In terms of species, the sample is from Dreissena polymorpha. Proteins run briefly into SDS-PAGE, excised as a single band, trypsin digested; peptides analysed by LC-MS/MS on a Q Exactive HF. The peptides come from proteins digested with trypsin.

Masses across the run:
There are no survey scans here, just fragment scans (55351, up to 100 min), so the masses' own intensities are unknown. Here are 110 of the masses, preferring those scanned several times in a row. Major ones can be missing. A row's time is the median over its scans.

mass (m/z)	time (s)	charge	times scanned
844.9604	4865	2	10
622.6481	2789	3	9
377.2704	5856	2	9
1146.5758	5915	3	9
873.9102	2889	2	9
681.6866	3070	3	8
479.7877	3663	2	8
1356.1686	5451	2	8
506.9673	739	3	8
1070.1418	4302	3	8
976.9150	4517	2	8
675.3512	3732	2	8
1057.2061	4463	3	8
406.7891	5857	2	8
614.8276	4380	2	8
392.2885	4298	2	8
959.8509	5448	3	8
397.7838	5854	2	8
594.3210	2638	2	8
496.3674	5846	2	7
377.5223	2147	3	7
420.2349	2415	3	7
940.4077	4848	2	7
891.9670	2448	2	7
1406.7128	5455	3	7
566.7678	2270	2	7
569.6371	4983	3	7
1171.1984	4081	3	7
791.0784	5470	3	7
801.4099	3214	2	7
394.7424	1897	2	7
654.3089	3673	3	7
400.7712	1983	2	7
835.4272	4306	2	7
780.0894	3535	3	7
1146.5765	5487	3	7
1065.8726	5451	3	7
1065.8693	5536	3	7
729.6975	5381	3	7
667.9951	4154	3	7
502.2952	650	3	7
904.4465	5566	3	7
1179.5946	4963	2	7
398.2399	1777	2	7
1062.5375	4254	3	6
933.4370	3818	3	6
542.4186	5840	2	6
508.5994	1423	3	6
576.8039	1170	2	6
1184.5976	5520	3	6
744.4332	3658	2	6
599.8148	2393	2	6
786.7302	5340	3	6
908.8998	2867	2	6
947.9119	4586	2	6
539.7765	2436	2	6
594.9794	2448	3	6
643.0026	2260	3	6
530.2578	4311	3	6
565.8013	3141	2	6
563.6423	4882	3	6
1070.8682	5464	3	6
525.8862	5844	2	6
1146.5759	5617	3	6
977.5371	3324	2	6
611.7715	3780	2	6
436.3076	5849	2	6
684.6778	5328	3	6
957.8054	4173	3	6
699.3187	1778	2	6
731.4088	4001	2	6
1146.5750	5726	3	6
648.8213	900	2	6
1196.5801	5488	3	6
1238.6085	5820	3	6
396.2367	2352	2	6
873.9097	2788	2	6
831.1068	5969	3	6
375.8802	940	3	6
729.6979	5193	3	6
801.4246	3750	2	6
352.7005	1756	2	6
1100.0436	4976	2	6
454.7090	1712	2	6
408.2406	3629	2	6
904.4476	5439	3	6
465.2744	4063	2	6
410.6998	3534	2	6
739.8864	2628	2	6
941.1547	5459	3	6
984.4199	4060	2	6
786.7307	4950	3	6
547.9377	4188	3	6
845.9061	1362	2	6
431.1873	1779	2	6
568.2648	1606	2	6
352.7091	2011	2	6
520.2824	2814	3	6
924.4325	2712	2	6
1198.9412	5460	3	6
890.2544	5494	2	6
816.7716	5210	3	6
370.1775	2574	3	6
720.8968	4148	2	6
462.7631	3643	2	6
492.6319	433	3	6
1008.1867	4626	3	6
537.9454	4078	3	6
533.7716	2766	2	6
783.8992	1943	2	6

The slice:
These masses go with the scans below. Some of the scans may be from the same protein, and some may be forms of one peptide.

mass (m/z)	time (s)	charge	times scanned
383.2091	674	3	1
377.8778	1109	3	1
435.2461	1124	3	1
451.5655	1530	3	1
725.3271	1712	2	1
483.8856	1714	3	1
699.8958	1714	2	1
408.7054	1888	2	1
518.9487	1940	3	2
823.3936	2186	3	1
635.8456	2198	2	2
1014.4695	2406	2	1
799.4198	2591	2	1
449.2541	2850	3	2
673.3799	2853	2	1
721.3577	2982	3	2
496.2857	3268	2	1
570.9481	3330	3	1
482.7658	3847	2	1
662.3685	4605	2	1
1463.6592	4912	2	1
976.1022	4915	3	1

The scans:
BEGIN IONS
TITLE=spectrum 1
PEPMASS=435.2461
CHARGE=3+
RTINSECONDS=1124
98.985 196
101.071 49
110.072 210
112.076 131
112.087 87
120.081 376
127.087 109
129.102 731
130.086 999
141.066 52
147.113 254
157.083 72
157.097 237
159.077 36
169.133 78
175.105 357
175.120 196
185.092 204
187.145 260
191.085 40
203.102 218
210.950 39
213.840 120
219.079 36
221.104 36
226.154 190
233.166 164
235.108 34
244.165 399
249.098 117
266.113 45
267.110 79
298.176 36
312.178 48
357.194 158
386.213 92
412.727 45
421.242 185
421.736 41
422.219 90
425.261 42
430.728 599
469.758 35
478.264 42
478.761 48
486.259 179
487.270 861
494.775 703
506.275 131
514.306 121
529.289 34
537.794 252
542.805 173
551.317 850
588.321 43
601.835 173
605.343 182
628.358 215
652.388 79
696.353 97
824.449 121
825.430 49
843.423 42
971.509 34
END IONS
Fragment annotation: 147.11 -> y1 +K | 514.31 -> y4 +PNR | 628.36 -> y5 +N | 421.24 -> y7 2+ +GR | 494.78 -> y8 2+ +F | 551.32 -> y9 2+ +L | 601.84 -> y10 2+ +T | 203.10 -> b2 +TT | 129.10 -> y1-H2O | 130.09 -> y1-NH3 | 824.45 -> y7-NH3 | 412.73 -> y7-NH3 2+ | 971.51 -> y8-NH3 | 486.26 -> y8-NH3 2+ | 542.81 -> y9-NH3 2+ | 185.09 -> b2-H2O | 298.18 -> b3-H2O | 175.11 -> a2 | 112.09 -> immonium R-NH3 | 120.08 -> immonium F
Call: TTLFGRNPNRK
Probability: 99%
Could also be: none
Source protein: V-type proton ATPase subunit E (DPMN_054015, A0A9D4HSQ5)

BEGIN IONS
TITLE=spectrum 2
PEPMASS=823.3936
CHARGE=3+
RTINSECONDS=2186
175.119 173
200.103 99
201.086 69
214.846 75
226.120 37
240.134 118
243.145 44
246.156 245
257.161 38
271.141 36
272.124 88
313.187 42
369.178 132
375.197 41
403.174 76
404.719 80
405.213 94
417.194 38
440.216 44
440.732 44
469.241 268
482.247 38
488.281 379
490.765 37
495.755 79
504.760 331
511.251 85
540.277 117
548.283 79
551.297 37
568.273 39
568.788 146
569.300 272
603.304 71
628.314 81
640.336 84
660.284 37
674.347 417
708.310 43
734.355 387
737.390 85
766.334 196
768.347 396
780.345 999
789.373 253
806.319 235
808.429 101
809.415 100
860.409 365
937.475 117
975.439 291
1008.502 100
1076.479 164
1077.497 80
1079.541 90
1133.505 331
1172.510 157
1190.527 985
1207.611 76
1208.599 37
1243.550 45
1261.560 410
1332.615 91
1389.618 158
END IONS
Fragment annotation: 175.12 -> y1 +R | 246.16 -> y2 +A | 375.20 -> y3 +E | 488.28 -> y4 +L | 603.30 -> y5 +D | 674.35 -> y6 +A | 789.37 -> y7 +D | 860.41 -> y8 +A | 975.44 -> y9 +D | 1076.48 -> y10 +T | 1133.51 -> y11 +G | 1190.53 -> y12 +G | 1261.56 -> y13 +A | 1332.62 -> y14 +A | 1389.62 -> y15 +G | 226.12 -> b3 +AGP | 569.30 -> b6 +SKQ | 737.39 -> b8 +PA | 808.43 -> b9 +A | 404.72 -> b9 2+ | 937.48 -> b10 +E | 469.24 -> b10 2+ | 1008.50 -> b11 +A | 504.76 -> b11 2+ | 1079.54 -> b12 +A | 540.28 -> b12 2+ | 568.79 -> b13 2+ +G | 1207.61 -> b14 +A | 1172.51 -> y12-H2O | 1243.55 -> y13-H2O | 551.30 -> b6-H2O | 495.76 -> b11-H2O 2+ | 200.10 -> int. AAG | 201.09 -> int. AE | 240.13 -> int. PAA | 257.16 -> int. KQ | 271.14 -> int. AAGA | 272.12 -> int. AAE | 313.19 -> int. PSK | 369.18 -> int. PAAE | 440.22 -> int. PAAEA | 511.25 -> int. PAAEAA
Call: AGPSKQPAAEAAGAAGGTDADADLEAR
Probability: 99%
Could also be: none
Source protein: Charged multivesicular body protein 2a (DPMN_034033, A0A9D4RLJ9)

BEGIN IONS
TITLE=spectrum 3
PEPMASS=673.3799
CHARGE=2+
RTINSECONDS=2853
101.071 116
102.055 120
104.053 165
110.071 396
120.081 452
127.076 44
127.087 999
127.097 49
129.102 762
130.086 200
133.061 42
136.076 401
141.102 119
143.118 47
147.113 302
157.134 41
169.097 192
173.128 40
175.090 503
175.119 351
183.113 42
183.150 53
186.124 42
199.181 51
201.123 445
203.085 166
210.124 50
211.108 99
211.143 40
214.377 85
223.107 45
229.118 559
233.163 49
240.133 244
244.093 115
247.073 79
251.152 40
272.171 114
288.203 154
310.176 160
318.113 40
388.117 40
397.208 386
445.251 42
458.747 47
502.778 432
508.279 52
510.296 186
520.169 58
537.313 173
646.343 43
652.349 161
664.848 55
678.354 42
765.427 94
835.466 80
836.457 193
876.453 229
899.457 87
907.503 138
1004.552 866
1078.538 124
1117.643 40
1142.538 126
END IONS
Fragment annotation: 147.11 -> y1 +K | 537.31 -> y4 +AYR | 652.35 -> y5 +D | 765.43 -> y6 +I | 836.46 -> y7 +A | 907.50 -> y8 +A | 1004.55 -> y9 +P | 502.78 -> y9 2+ | 1117.64 -> y10 +I | 229.12 -> b2 +EV | 510.30 -> b5 +IPA | 129.10 -> y1-H2O | 130.09 -> y1-NH3 | 445.25 -> y8-H2O 2+ | 211.11 -> b2-H2O | 102.06 -> a1 | 201.12 -> a2 | 240.13 -> int. PAA | 136.08 -> immonium Y
Call: EVIPAAIDAYRK
Probability: 99%
Could also be: none
Source protein: V-type proton ATPase subunit E (DPMN_054015, A0A9D4HSQ5)

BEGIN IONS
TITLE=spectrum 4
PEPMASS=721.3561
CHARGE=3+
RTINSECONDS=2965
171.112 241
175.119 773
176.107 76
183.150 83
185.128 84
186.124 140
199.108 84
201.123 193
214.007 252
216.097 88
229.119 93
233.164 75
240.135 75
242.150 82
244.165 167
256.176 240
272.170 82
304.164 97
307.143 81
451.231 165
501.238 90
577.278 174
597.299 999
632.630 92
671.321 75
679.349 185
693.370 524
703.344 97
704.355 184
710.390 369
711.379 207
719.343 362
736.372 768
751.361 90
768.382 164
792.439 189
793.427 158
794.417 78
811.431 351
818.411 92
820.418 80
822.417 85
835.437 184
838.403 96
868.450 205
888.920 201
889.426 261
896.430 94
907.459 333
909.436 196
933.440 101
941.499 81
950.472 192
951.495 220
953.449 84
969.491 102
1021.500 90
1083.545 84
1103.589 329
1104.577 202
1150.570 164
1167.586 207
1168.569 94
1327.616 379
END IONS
Fragment annotation: 175.12 -> y1 +R | 304.16 -> y2 +E | 451.23 -> y3 +F | 679.35 -> y5 +GK(carb) | 736.37 -> y6 +G | 835.44 -> y7 +V | 950.47 -> y8 +D | 256.18 -> b2 +RV | 597.30 -> b5 +PED | 710.39 -> b6 +I | 811.43 -> b7 +T | 868.45 -> b8 +G | 969.49 -> b9 +T | 1083.55 -> b10 +N | 1327.62 -> b12 +ED | 719.34 -> y6-NH3 | 818.41 -> y7-NH3 | 933.44 -> y8-NH3 | 693.37 -> b6-NH3 | 793.43 -> b7-H2O | 794.42 -> b7-NH3 | 951.50 -> b9-H2O | 201.12 -> int. DI-CO | 216.10 -> int. TN | 229.12 -> int. DI
Call: RVPEDITGTNEDVGGK(carb)FER
Probability: 90%
Could also be: none
Source protein: Calponin-homology (CH) domain-containing protein (DPMN_042204, A0A9D4HWR1)

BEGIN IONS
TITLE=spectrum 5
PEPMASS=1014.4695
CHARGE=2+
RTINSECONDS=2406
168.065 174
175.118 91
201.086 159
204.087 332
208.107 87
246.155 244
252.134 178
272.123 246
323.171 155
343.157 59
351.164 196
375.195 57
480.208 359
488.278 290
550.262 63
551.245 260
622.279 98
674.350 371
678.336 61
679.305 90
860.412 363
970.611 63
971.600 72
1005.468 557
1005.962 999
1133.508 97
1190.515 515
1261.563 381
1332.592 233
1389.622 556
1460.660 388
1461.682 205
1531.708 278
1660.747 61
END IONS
Relative to scan 2, this peptide measures about 440.23 Da lighter. Recurring here: that scan's y4, y6, y8, y11, y12, y13, y14 and y15.
Fragment annotation: 175.12 -> y1 +R | 246.16 -> y2 +A | 375.20 -> y3 +E | 488.28 -> y4 +L | 674.35 -> y6 +AD | 860.41 -> y8 +AD | 1133.51 -> y11 +GTD | 1190.52 -> y12 +G | 1261.56 -> y13 +A | 1332.59 -> y14 +A | 1389.62 -> y15 +G | 1460.66 -> y16 +A | 1531.71 -> y17 +A | 1660.75 -> y18 +E | 208.11 -> b2-H2O | 351.16 -> b4-NH3 | 480.21 -> b5-NH3 | 550.26 -> b6-H2O | 551.25 -> b6-NH3 | 622.28 -> b7-NH3 | 679.31 -> b8-NH3 | 1005.47 -> prec-H2O 2+ | 1005.96 -> prec-NH3 2+ | 201.09 -> int. AE | 272.12 -> int. AAE
Call: QPAAEAAGAAGGTDADADLEAR
Probability: 99%
Could also be: none
Source protein: Charged multivesicular body protein 2a (DPMN_034033, A0A9D4RLJ9)

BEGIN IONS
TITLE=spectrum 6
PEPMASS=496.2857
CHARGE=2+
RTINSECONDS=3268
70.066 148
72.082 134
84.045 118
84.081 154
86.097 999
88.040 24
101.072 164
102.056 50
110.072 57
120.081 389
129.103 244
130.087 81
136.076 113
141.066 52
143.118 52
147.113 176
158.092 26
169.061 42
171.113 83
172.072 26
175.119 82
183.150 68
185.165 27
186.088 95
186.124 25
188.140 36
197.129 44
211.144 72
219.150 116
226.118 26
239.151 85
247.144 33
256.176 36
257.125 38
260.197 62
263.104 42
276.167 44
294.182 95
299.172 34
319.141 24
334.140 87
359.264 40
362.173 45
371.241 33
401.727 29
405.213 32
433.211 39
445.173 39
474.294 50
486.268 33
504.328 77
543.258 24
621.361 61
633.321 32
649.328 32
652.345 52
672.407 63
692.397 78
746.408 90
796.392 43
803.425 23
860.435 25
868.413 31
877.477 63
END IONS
Fragment annotation: 147.11 -> y1 +K | 260.20 -> y2 +I | 359.26 -> y3 +V | 474.29 -> y4 +D | 621.36 -> y5 +F | 692.40 -> y6 +A | 877.48 -> y8 +GQ | 171.11 -> b2 +LG | 299.17 -> b3 +Q | 129.10 -> y1-H2O | 130.09 -> y1-NH3 | 803.43 -> y7-NH3 | 401.73 -> y7-H2O 2+ | 143.12 -> a2 | 158.09 -> int. GQ-CO | 186.09 -> int. GQ | 257.13 -> int. GQA | 263.10 -> int. FD | 334.14 -> int. AFD | 362.17 -> int. FDV | 433.21 -> int. AFDV | 72.08 -> immonium V | 84.05 -> immonium Q-NH3 | 84.08 -> immonium K-NH3 | 86.10 -> immonium L/I | 88.04 -> immonium D | 101.07 -> immonium Q | 120.08 -> immonium F
Call: LGQAFDVIK selected as M+1
Probability: 99%
Could also be: none
Source protein: Ion transport domain-containing protein (DPMN_086647, A0A9D4KRK1)

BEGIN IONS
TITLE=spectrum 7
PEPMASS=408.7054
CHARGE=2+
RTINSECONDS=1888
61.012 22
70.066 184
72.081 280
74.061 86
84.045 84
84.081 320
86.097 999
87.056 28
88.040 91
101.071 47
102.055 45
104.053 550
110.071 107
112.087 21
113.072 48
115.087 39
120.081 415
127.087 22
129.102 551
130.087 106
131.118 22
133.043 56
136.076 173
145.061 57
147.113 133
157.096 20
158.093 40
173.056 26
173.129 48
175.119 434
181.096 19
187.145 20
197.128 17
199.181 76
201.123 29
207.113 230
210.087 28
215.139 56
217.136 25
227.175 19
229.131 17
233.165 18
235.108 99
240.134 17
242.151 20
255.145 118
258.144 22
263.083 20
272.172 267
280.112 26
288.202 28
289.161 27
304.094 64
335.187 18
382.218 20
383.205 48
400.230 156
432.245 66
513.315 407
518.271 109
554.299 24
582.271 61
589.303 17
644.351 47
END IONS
Fragment annotation: 175.12 -> y1 +R | 272.17 -> y2 +P | 400.23 -> y3 +Q | 513.32 -> y4 +L | 644.35 -> y5 +M | 173.06 -> b2 +DG | 304.09 -> b3 +M | 158.09 -> y1-NH3 | 255.15 -> y2-NH3 | 382.22 -> y3-H2O | 383.21 -> y3-NH3 | 88.04 -> a1 | 145.06 -> a2 | 242.15 -> int. LQ | 70.07 -> immonium P | 84.05 -> immonium Q-NH3 | 86.10 -> immonium L/I | 101.07 -> immonium Q | 104.05 -> immonium M | 112.09 -> immonium R-NH3
Call: DGMLQPR
Probability: 99%
Could also be: none
Source protein: Calponin-homology (CH) domain-containing protein (DPMN_042204, A0A9D4HWR1)

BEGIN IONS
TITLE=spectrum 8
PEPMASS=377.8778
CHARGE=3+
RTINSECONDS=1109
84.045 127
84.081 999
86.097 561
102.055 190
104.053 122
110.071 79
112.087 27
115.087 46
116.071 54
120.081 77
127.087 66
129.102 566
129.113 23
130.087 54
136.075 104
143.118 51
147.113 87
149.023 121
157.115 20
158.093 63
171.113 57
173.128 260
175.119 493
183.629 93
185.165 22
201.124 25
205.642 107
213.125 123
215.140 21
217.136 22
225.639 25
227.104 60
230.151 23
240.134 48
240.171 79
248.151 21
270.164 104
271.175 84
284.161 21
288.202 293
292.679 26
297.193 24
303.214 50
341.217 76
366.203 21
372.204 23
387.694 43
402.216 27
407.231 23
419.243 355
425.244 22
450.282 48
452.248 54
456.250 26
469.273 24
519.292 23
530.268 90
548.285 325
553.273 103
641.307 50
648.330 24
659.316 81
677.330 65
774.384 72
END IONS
Fragment annotation: 175.12 -> y1 +R | 288.20 -> y2 +L | 419.24 -> y3 +M | 548.29 -> y4 +E | 677.33 -> y5 +E | 774.38 -> y6 +P | 387.69 -> y6 2+ | 129.10 -> b2 2+ +KK | 158.09 -> y1-NH3 | 271.18 -> y2-NH3 | 402.22 -> y3-NH3 | 659.32 -> y5-H2O | 240.17 -> b2-NH3 | 341.22 -> b3-NH3 | 171.11 -> b3-NH3 2+ | 284.16 -> b5-NH3 2+ | 372.20 -> prec-NH3 3+ | 227.10 -> int. PE | 230.15 -> int. KT | 84.05 -> immonium E-H2O | 84.08 -> immonium K-NH3 | 86.10 -> immonium L/I | 102.06 -> immonium E | 104.05 -> immonium M | 112.09 -> immonium R-NH3 | 129.11 -> immonium R
Call: KKTPEEMLR
Probability: 99%
Could also be: none
Source protein: Charged multivesicular body protein 2a (DPMN_034033, A0A9D4RLJ9)

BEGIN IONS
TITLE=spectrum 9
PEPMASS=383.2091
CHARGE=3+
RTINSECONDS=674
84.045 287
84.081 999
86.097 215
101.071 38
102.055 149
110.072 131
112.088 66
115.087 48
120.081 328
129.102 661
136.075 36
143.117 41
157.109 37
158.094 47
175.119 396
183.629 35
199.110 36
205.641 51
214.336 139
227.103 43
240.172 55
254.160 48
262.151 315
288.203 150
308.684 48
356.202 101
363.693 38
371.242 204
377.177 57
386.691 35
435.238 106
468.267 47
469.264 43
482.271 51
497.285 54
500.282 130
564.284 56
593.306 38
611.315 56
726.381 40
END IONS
Against scan 8, this peptide measures about 15.99 Da heavier. The peaks in common include scan 8's b2 2+, y1 and y2. Moved by the same mass: that scan's y3 to 435.24, y4 to 564.28.
Fragment annotation: 175.12 -> y1 +R | 288.20 -> y2 +L | 435.24 -> y3 +M(ox) | 564.28 -> y4 +E | 129.10 -> b2 2+ +KK | 157.11 -> y1-H2O | 158.09 -> y1-NH3 | 371.24 -> y3-CH4SO | 500.28 -> y4-CH4SO | 726.38 -> y6-CH4SO | 240.17 -> b2-NH3 | 84.05 -> immonium E-H2O | 84.08 -> immonium K-NH3 | 86.10 -> immonium L/I | 102.06 -> immonium E | 112.09 -> immonium R-NH3
Call: KKTPEEM(ox)LR
Probability: 99%
Could also be: none
Source protein: Charged multivesicular body protein 2a (DPMN_034033, A0A9D4RLJ9)

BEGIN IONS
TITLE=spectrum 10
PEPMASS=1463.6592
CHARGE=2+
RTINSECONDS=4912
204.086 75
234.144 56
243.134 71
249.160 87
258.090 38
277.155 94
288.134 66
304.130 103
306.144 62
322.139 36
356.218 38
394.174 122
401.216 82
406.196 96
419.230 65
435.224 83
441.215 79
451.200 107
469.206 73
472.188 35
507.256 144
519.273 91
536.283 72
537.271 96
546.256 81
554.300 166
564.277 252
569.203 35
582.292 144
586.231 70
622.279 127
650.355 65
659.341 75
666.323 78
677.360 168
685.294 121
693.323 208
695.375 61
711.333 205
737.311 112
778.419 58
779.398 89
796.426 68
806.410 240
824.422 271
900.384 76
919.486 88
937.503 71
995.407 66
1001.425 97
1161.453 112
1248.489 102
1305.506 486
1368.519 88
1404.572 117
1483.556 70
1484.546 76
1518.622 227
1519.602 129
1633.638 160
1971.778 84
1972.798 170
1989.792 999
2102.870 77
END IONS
Fragment annotation: 234.14 -> y2 +SK | 394.17 -> y3 +C(cam) | 507.26 -> y4 +L | 622.28 -> y5 +D | 737.31 -> y6 +D | 900.38 -> y7 +Y | 1001.43 -> y8 +T | 1161.45 -> y9 +C(cam) | 1248.49 -> y10 +S | 1305.51 -> y11 +G | 1404.57 -> y12 +V | 1518.62 -> y13 +N | 1633.64 -> y14 +D | 1989.79 -> y17 +PC(cam)V | 995.41 -> y17 2+ | 2102.87 -> y18 +I | 419.23 -> b4 | 582.29 -> b5 +Y | 695.38 -> b6 +I | 824.42 -> b7 +E | 937.50 -> b8 +I | 1971.78 -> y17-H2O | 1972.80 -> y17-NH3 | 401.22 -> b4-H2O | 564.28 -> b5-H2O | 677.36 -> b6-H2O | 806.41 -> b7-H2O | 919.49 -> b8-H2O | 554.30 -> a5 | 796.43 -> a7 | 243.13 -> int. IE | 249.16 -> int. YI-CO | 258.09 -> int. PC(cam) | 277.16 -> int. YI | 288.13 -> int. FGT-H2O | 304.13 -> int. GTY-H2O | 306.14 -> int. FGT | 322.14 -> int. GTY | 356.22 -> int. IEI | 406.20 -> int. YIE | 435.22 -> int. GTYI | 469.21 -> int. FGTY | 472.19 -> int. PC(cam)VD | 586.23 -> int. PC(cam)VDN | 685.29 -> int. PC(cam)VDNV
Call: IFGTYIEIPC(cam)VDNVGSC(cam)TYDDLC(cam)SK
Probability: 90%
Could also be: none
Source protein: MD-2-related lipid-recognition domain-containing protein (DPMN_108049, A0A9D4K845)

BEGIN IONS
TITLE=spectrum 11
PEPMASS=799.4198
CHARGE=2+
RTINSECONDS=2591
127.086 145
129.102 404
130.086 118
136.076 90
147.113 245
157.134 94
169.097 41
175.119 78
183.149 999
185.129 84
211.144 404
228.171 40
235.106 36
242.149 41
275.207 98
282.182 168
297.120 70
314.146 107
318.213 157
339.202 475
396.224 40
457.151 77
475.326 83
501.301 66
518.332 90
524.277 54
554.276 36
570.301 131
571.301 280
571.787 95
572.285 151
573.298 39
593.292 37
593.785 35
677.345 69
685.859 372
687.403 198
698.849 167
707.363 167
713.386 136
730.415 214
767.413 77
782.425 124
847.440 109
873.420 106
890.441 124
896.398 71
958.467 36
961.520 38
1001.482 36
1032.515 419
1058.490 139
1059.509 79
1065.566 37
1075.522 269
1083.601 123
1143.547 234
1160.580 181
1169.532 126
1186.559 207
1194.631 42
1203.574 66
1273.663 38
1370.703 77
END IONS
Fragment annotation: 147.11 -> y1 +K | 318.21 -> y2 +K(carb) | 518.33 -> y4 +SL | 730.42 -> y6 +PD | 890.44 -> y7 +C(cam) | 1075.52 -> y9 +GQ | 1203.57 -> y10 +Q | 707.36 -> y12 2+ +PI | 185.13 -> b2 +LA | 282.18 -> b3 +P | 129.10 -> y1-H2O | 130.09 -> y1-NH3 | 501.30 -> y4-NH3 | 713.39 -> y6-NH3 | 873.42 -> y7-NH3 | 1001.48 -> y8-NH3 | 1058.49 -> y9-NH3 | 1186.56 -> y10-NH3 | 593.29 -> y10-H2O 2+ | 593.79 -> y10-NH3 2+ | 698.85 -> y12-NH3 2+ | 157.13 -> a2 | 314.15 -> int. QGQ | 339.20 -> int. PIQ | 396.22 -> int. PIQG
Call: LAPIQGQC(cam)PDSLK(carb)K
Probability: 75%
Could also be: something unlisted, 25%
Source protein: MD-2-related lipid-recognition domain-containing protein (DPMN_108049, A0A9D4K845), if the peptide is right

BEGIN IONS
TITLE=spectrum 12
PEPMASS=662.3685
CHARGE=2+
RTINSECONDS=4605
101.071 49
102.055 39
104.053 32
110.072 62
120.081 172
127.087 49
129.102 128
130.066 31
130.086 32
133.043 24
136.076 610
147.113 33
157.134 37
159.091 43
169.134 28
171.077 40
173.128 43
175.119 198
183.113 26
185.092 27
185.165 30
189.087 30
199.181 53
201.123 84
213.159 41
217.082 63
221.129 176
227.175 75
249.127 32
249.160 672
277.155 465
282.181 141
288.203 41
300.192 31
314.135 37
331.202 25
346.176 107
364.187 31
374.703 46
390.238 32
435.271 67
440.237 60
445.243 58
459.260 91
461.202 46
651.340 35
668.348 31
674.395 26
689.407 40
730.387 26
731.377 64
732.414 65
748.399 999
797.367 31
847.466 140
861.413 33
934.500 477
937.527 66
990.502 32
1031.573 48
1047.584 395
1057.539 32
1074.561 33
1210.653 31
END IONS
Fragment annotation: 175.12 -> y1 +R | 288.20 -> y2 +I | 435.27 -> y3 +F | 651.34 -> y5 +SE | 748.40 -> y6 +P | 374.70 -> y6 2+ | 847.47 -> y7 +V | 934.50 -> y8 +S | 1047.58 -> y9 +L | 1210.65 -> y10 +Y | 277.16 -> b2 +LY | 390.24 -> b3 +L | 730.39 -> y6-H2O | 731.38 -> y6-NH3 | 459.26 -> b4-H2O | 249.16 -> a2 | 173.13 -> int. LS-CO | 183.11 -> int. LS-H2O | 185.09 -> int. PS | 189.09 -> int. SE-CO | 201.12 -> int. LS | 217.08 -> int. SE | 282.18 -> int. LSV-H2O | 300.19 -> int. LSV | 314.14 -> int. PSE | 346.18 -> int. YLS-H2O | 364.19 -> int. YLS | 461.20 -> int. PSEF | 102.06 -> immonium E | 120.08 -> immonium F | 136.08 -> immonium Y
Call: LYLSVPSEFIR
Probability: 99%
Could also be: none
Source protein: Ion transport domain-containing protein (DPMN_086647, A0A9D4KRK1)

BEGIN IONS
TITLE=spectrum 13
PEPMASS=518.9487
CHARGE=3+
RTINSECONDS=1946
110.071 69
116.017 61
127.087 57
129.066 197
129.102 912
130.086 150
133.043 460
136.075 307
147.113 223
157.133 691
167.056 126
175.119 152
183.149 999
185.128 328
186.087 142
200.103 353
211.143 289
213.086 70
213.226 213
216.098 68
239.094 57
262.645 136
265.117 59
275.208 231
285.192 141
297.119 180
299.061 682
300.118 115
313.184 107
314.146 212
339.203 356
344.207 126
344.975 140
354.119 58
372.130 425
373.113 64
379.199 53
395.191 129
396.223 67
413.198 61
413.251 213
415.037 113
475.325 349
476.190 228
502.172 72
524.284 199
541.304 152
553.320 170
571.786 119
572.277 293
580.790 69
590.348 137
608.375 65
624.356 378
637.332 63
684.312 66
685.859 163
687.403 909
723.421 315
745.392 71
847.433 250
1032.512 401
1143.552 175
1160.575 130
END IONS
Fragment annotation: 147.11 -> y1 +K | 275.21 -> y2 +K | 475.33 -> y4 +SL | 590.35 -> y5 +D | 687.40 -> y6 +P | 344.21 -> y6 2+ | 847.43 -> y7 +C(cam) | 1032.51 -> y9 +GQ | 1160.58 -> y10 +Q | 580.79 -> y10 2+ | 637.33 -> y11 2+ +I | 685.86 -> y12 2+ +P | 185.13 -> b2 +LA | 129.10 -> y1-H2O | 130.09 -> y1-NH3 | 1143.55 -> y10-NH3 | 571.79 -> y10-H2O 2+ | 572.28 -> y10-NH3 2+ | 157.13 -> a2 | 300.12 -> int. PDS | 314.15 -> int. QGQ | 339.20 -> int. PIQ | 396.22 -> int. PIQG | 524.28 -> int. PIQGQ | 684.31 -> int. PIQGQC(cam) | 133.04 -> immonium C(cam)
Call: LAPIQGQC(cam)PDSLKK
Probability: 99%
Could also be: none
Source protein: MD-2-related lipid-recognition domain-containing protein (DPMN_108049, A0A9D4K845)

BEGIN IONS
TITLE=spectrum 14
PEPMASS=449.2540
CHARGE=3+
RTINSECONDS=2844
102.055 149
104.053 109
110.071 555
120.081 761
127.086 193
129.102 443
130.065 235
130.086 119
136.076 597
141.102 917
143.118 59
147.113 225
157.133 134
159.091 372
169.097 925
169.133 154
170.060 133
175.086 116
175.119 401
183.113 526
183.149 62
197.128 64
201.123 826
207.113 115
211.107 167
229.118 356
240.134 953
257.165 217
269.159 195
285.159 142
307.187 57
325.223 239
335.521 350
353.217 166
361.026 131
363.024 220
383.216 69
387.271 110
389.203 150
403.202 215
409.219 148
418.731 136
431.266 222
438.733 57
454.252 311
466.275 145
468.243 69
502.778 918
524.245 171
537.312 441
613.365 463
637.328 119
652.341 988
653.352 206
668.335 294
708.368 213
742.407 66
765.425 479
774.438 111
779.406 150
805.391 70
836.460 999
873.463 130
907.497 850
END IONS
The same neutral mass as scan 3, at another charge and at about the same time. Recurring here: that scan's b2, y1, y4, y5, y6, y7, y8 and y9 2+.
Fragment annotation: 147.11 -> y1 +K | 466.28 -> y3 +YR | 537.31 -> y4 +A | 269.16 -> y4 2+ | 652.34 -> y5 +D | 765.43 -> y6 +I | 383.22 -> y6 2+ | 836.46 -> y7 +A | 418.73 -> y7 2+ | 907.50 -> y8 +A | 454.25 -> y8 2+ | 502.78 -> y9 2+ +P | 335.52 -> y9 3+ | 229.12 -> b2 +EV | 129.10 -> y1-H2O | 130.09 -> y1-NH3 | 211.11 -> b2-H2O | 102.06 -> a1 | 201.12 -> a2 | 141.10 -> int. PA-CO | 169.10 -> int. PA | 240.13 -> int. PAA | 353.22 -> int. IPAA | 468.24 -> int. PAAID | 136.08 -> immonium Y
Call: EVIPAAIDAYRK
Probability: 99%
Could also be: none
Source protein: V-type proton ATPase subunit E (DPMN_054015, A0A9D4HSQ5)

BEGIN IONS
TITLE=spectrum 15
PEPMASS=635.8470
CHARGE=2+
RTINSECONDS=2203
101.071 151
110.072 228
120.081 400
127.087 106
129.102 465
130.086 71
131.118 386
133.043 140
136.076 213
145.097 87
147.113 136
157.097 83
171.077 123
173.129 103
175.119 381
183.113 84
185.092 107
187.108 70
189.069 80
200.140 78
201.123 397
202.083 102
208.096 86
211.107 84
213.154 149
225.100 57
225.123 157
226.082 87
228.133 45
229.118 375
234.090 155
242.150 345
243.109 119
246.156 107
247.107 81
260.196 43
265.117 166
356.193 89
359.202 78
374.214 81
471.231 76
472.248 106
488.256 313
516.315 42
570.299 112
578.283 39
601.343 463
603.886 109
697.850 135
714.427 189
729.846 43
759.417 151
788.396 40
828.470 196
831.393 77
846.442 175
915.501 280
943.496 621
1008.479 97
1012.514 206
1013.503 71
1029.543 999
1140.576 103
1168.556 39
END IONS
Fragment annotation: 175.12 -> y1 +R | 246.16 -> y2 +A | 374.21 -> y3 +Q | 488.26 -> y4 +N | 601.34 -> y5 +L | 714.43 -> y6 +L | 828.47 -> y7 +N | 915.50 -> y8 +S | 1029.54 -> y9 +N | 242.15 -> b2 +IQ | 356.19 -> b3 +N | 471.23 -> y4-NH3 | 1012.51 -> y9-NH3 | 1140.58 -> y10-NH3 | 570.30 -> y10-H2O 2+ | 225.12 -> b2-NH3 | 101.07 -> immonium Q
Call: IQNSNLLNQAR
Probability: 99%
Could also be: none
Source protein: V-type proton ATPase subunit E (DPMN_054015, A0A9D4HSQ5)

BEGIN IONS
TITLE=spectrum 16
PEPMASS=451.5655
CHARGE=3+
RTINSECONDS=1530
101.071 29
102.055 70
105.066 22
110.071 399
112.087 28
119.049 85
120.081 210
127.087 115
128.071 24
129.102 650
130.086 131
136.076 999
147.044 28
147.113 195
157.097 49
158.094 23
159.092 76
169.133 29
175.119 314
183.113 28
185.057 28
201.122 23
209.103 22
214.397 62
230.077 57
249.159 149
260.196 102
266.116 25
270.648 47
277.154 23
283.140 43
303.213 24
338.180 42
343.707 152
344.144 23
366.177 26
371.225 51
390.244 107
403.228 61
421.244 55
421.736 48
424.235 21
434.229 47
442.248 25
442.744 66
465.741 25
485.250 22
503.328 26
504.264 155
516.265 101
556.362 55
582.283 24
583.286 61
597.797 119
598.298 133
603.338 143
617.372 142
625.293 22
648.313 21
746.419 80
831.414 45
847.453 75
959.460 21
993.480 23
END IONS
Fragment annotation: 175.12 -> y1 +R | 303.21 -> y2 +K | 390.24 -> y3 +S | 503.33 -> y4 +I | 617.37 -> y5 +N | 746.42 -> y6 +E | 847.45 -> y7 +T | 424.24 -> y7 2+ | 277.15 -> b2 +YL | 158.09 -> y1-NH3 | 249.16 -> a2 | 102.06 -> immonium E | 112.09 -> immonium R-NH3 | 136.08 -> immonium Y
Call: YLDNTENISKR
Probability: 99%
Could also be: none
Source protein: Ion transport domain-containing protein (DPMN_086647, A0A9D4KRK1)

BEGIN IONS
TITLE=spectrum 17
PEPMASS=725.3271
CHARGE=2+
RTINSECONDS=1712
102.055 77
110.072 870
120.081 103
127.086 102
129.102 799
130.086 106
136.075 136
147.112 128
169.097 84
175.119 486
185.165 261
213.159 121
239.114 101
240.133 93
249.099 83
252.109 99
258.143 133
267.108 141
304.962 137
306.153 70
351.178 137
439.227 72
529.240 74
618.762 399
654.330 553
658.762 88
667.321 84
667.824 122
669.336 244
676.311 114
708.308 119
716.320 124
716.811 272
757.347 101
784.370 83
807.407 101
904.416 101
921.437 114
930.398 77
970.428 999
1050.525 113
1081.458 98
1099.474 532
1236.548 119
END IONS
Fragment annotation: 175.12 -> y1 +R | 439.23 -> y3 +TY | 669.34 -> y5 +MV | 784.37 -> y6 +D | 970.43 -> y8 +GE | 1099.47 -> y9 +E | 1236.55 -> y10 +H | 618.76 -> y10 2+ | 351.18 -> b3 +VNH | 1081.46 -> y9-H2O | 716.32 -> prec-H2O 2+ | 716.81 -> prec-NH3 2+ | 239.11 -> int. HE-CO | 249.10 -> int. HE-H2O | 252.11 -> int. NH | 267.11 -> int. HE | 102.06 -> immonium E | 110.07 -> immonium H | 136.08 -> immonium Y
Call: VNHEGEDMVTYR
Probability: 99%
Could also be: none
Source protein: Ion transport domain-containing protein (DPMN_086647, A0A9D4KRK1)

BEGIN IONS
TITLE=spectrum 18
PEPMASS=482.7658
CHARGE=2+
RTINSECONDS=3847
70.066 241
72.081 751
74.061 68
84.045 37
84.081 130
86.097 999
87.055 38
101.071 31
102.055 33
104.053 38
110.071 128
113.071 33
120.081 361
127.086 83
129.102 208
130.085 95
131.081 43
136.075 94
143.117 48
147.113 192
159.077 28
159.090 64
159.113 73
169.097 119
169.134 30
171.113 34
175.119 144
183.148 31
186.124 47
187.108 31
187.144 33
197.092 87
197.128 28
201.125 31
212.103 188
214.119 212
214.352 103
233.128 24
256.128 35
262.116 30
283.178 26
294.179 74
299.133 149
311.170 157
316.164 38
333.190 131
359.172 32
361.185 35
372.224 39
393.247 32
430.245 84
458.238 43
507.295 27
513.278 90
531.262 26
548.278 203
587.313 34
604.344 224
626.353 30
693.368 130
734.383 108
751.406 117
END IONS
Fragment annotation: 147.11 -> y1 +K | 294.18 -> y2 +F | 393.25 -> y3 +V | 507.30 -> y4 +N | 604.34 -> y5 +P | 751.41 -> y6 +F | 214.12 -> b2 +VN | 361.19 -> b3 +F | 458.24 -> b4 +P | 129.10 -> y1-H2O | 130.09 -> y1-NH3 | 587.31 -> y5-NH3 | 734.38 -> y6-NH3 | 197.09 -> b2-NH3 | 186.12 -> a2 | 333.19 -> a3 | 430.25 -> a4 | 212.10 -> int. PN | 262.12 -> int. NF | 311.17 -> int. PNV | 359.17 -> int. NFP | 70.07 -> immonium P | 72.08 -> immonium V | 84.08 -> immonium K-NH3 | 87.06 -> immonium N | 120.08 -> immonium F
Call: VNFPNVFK
Probability: 99%
Could also be: none
Source protein: Peroxidase (DPMN_172076, A0A9D4E0B5)

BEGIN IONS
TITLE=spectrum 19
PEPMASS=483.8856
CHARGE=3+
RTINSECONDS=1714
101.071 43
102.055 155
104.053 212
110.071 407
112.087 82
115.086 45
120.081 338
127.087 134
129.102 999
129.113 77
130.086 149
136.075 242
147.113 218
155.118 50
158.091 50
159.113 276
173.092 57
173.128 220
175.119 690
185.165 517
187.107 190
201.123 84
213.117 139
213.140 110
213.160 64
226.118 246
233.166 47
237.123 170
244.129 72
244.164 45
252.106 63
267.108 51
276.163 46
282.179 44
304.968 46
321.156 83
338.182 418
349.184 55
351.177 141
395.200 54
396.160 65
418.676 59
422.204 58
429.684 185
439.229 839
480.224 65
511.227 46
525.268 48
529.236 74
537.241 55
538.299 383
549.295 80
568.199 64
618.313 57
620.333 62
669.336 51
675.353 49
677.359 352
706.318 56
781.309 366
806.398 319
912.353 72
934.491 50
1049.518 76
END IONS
The same neutral mass as scan 17, in a different charge state and at about the same time. Recurring here: that scan's b3, y1, y3 and y5.
Fragment annotation: 175.12 -> y1 +R | 338.18 -> y2 +Y | 439.23 -> y3 +T | 538.30 -> y4 +V | 669.34 -> y5 +M | 351.18 -> b3 +VNH | 480.22 -> b4 +E | 537.24 -> b5 +G | 781.31 -> b7 +ED | 912.35 -> b8 +M | 158.09 -> y1-NH3 | 321.16 -> y2-NH3 | 422.20 -> y3-NH3 | 102.06 -> immonium E | 104.05 -> immonium M | 110.07 -> immonium H | 112.09 -> immonium R-NH3 | 129.11 -> immonium R | 136.08 -> immonium Y
Call: VNHEGEDMVTYR
Probability: 99%
Could also be: none
Source protein: Ion transport domain-containing protein (DPMN_086647, A0A9D4KRK1)

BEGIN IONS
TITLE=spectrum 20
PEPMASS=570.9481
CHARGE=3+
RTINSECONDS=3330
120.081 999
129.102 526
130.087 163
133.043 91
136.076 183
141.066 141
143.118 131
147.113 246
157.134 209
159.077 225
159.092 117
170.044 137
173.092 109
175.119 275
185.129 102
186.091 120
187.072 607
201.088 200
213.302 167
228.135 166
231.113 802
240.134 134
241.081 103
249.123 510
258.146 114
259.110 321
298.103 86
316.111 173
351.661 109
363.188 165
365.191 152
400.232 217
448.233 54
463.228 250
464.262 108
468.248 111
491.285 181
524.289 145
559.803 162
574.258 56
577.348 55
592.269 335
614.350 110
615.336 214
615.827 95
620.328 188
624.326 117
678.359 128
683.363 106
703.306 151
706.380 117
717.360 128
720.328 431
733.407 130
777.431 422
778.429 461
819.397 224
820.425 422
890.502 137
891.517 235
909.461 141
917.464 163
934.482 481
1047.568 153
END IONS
Fragment annotation: none made
Call: no peptide assigned

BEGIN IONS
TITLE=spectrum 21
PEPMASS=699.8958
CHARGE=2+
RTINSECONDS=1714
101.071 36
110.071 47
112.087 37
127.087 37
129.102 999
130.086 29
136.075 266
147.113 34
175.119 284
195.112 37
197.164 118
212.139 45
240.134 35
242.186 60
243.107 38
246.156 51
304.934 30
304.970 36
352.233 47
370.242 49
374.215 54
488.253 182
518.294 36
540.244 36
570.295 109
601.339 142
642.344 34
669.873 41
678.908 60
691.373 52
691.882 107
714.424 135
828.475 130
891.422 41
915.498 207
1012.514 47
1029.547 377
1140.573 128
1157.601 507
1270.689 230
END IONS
Compared with scan 15, this peptide measures about 128.10 Da heavier. The peaks in common include scan 15's y2, y3, y4, y5, y6, y7, y8 and y9. Moved by the same mass: that scan's b2 to 370.24 (b3 here).
Fragment annotation: 175.12 -> y1 +R | 246.16 -> y2 +A | 374.22 -> y3 +Q | 488.25 -> y4 +N | 601.34 -> y5 +L | 714.42 -> y6 +L | 828.48 -> y7 +N | 915.50 -> y8 +S | 1029.55 -> y9 +N | 1157.60 -> y10 +Q | 1270.69 -> y11 +I | 242.19 -> b2 +KI | 370.24 -> b3 +Q | 1012.51 -> y9-NH3 | 1140.57 -> y10-NH3 | 570.30 -> y10-H2O 2+ | 352.23 -> b3-H2O | 691.37 -> prec-NH3 2+ | 243.11 -> int. QN | 101.07 -> immonium Q | 112.09 -> immonium R-NH3
Call: KIQNSNLLNQAR
Probability: 99%
Could also be: none
Source protein: V-type proton ATPase subunit E (DPMN_054015, A0A9D4HSQ5)

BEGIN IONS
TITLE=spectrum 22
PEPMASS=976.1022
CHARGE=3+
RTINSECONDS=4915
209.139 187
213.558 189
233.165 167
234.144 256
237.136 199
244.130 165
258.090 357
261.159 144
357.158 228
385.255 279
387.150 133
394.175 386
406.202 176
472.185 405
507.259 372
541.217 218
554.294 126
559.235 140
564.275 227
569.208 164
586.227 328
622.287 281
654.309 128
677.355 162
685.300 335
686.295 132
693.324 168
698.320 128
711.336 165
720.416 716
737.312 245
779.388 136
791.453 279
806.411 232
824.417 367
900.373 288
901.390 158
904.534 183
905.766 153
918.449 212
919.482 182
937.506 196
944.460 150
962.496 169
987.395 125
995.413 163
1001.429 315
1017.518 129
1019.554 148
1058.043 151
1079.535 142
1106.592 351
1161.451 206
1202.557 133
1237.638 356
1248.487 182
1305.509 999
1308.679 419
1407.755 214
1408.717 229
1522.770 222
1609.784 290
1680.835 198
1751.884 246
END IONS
The same neutral mass as scan 10, at another charge and at about the same time. Recurring here: scan 10's y4, y5, y6, y7, y8, y9, y10 and y11.
Fragment annotation: 234.14 -> y2 +SK | 394.18 -> y3 +C(cam) | 507.26 -> y4 +L | 622.29 -> y5 +D | 737.31 -> y6 +D | 900.37 -> y7 +Y | 1001.43 -> y8 +T | 1161.45 -> y9 +C(cam) | 1248.49 -> y10 +S | 1305.51 -> y11 +G | 261.16 -> b2 +IF | 824.42 -> b7 | 937.51 -> b8 +I | 564.28 -> b5-H2O | 806.41 -> b7-H2O | 919.48 -> b8-H2O | 233.17 -> a2 | 244.13 -> int. VGS | 357.16 -> int. PC(cam)V | 472.19 -> int. PC(cam)VD | 586.23 -> int. PC(cam)VDN | 685.30 -> int. PC(cam)VDNV
Call: IFGTYIEIPC(cam)VDNVGSC(cam)TYDDLC(cam)SK
Probability: 95%
Could also be: none
Source protein: MD-2-related lipid-recognition domain-containing protein (DPMN_108049, A0A9D4K845)

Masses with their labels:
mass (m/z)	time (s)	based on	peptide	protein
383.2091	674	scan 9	KKTPEEM(ox)LR	Charged multivesicular body protein 2a (A0A9D4RLJ9)
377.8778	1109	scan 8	KKTPEEMLR	Charged multivesicular body protein 2a (A0A9D4RLJ9)
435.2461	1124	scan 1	TTLFGRNPNRK	V-type proton ATPase subunit E (A0A9D4HSQ5)
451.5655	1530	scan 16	YLDNTENISKR	Ion transport domain-containing protein (A0A9D4KRK1)
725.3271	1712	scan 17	VNHEGEDMVTYR	Ion transport domain-containing protein (A0A9D4KRK1)
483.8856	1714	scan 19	VNHEGEDMVTYR	Ion transport domain-containing protein (A0A9D4KRK1)
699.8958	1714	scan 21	KIQNSNLLNQAR	V-type proton ATPase subunit E (A0A9D4HSQ5)
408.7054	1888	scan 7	DGMLQPR	Calponin-homology (CH) domain-containing protein (A0A9D4HWR1)
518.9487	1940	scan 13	LAPIQGQC(cam)PDSLKK	MD-2-related lipid-recognition domain-containing protein (A0A9D4K845)
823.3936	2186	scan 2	AGPSKQPAAEAAGAAGGTDADADLEAR	Charged multivesicular body protein 2a (A0A9D4RLJ9)
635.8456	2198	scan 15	IQNSNLLNQAR	V-type proton ATPase subunit E (A0A9D4HSQ5)
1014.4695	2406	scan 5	QPAAEAAGAAGGTDADADLEAR	Charged multivesicular body protein 2a (A0A9D4RLJ9)
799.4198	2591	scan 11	LAPIQGQC(cam)PDSLK(carb)K (uncertain)	MD-2-related lipid-recognition domain-containing protein (A0A9D4K845), if the peptide is right
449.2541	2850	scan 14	EVIPAAIDAYRK	V-type proton ATPase subunit E (A0A9D4HSQ5)
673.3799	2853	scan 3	EVIPAAIDAYRK	V-type proton ATPase subunit E (A0A9D4HSQ5)
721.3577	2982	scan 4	RVPEDITGTNEDVGGK(carb)FER	Calponin-homology (CH) domain-containing protein (A0A9D4HWR1)
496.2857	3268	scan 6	LGQAFDVIK selected as M+1	Ion transport domain-containing protein (A0A9D4KRK1)
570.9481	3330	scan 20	unassigned	-
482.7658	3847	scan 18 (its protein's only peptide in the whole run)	VNFPNVFK	Peroxidase (A0A9D4E0B5) (rests on one peptide)
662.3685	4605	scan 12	LYLSVPSEFIR	Ion transport domain-containing protein (A0A9D4KRK1)
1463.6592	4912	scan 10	IFGTYIEIPC(cam)VDNVGSC(cam)TYDDLC(cam)SK	MD-2-related lipid-recognition domain-containing protein (A0A9D4K845)
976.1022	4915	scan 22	IFGTYIEIPC(cam)VDNVGSC(cam)TYDDLC(cam)SK	MD-2-related lipid-recognition domain-containing protein (A0A9D4K845)

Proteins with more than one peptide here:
- Scans 1, 3, 14, 15 and 21: 4 peptides of V-type proton ATPase subunit E (DPMN_054015, A0A9D4HSQ5). These scans cover residues 69-80, 146-157 and 215-225 of its 228 residues.
- Scans 2, 5, 8 and 9: 3 peptides of Charged multivesicular body protein 2a (DPMN_034033, A0A9D4RLJ9). These scans cover residues 10-18 and 194-220 of its 279 residues.
- Scans 4 and 7: 2 peptides of Calponin-homology (CH) domain-containing protein (DPMN_042204, A0A9D4HWR1). These scans cover residues 217-242 of its 369 residues.
- Scans 6, 12, 16, 17 and 19: 4 peptides of Ion transport domain-containing protein (DPMN_086647, A0A9D4KRK1). These scans cover residues 86-96, 393-413 and 479-489 of its 885 residues.
- Scans 10, 13 and 22: 2 peptides of MD-2-related lipid-recognition domain-containing protein (DPMN_108049, A0A9D4K845). These scans cover residues 110-148 of its 204 residues. Scan 11 may belong here too.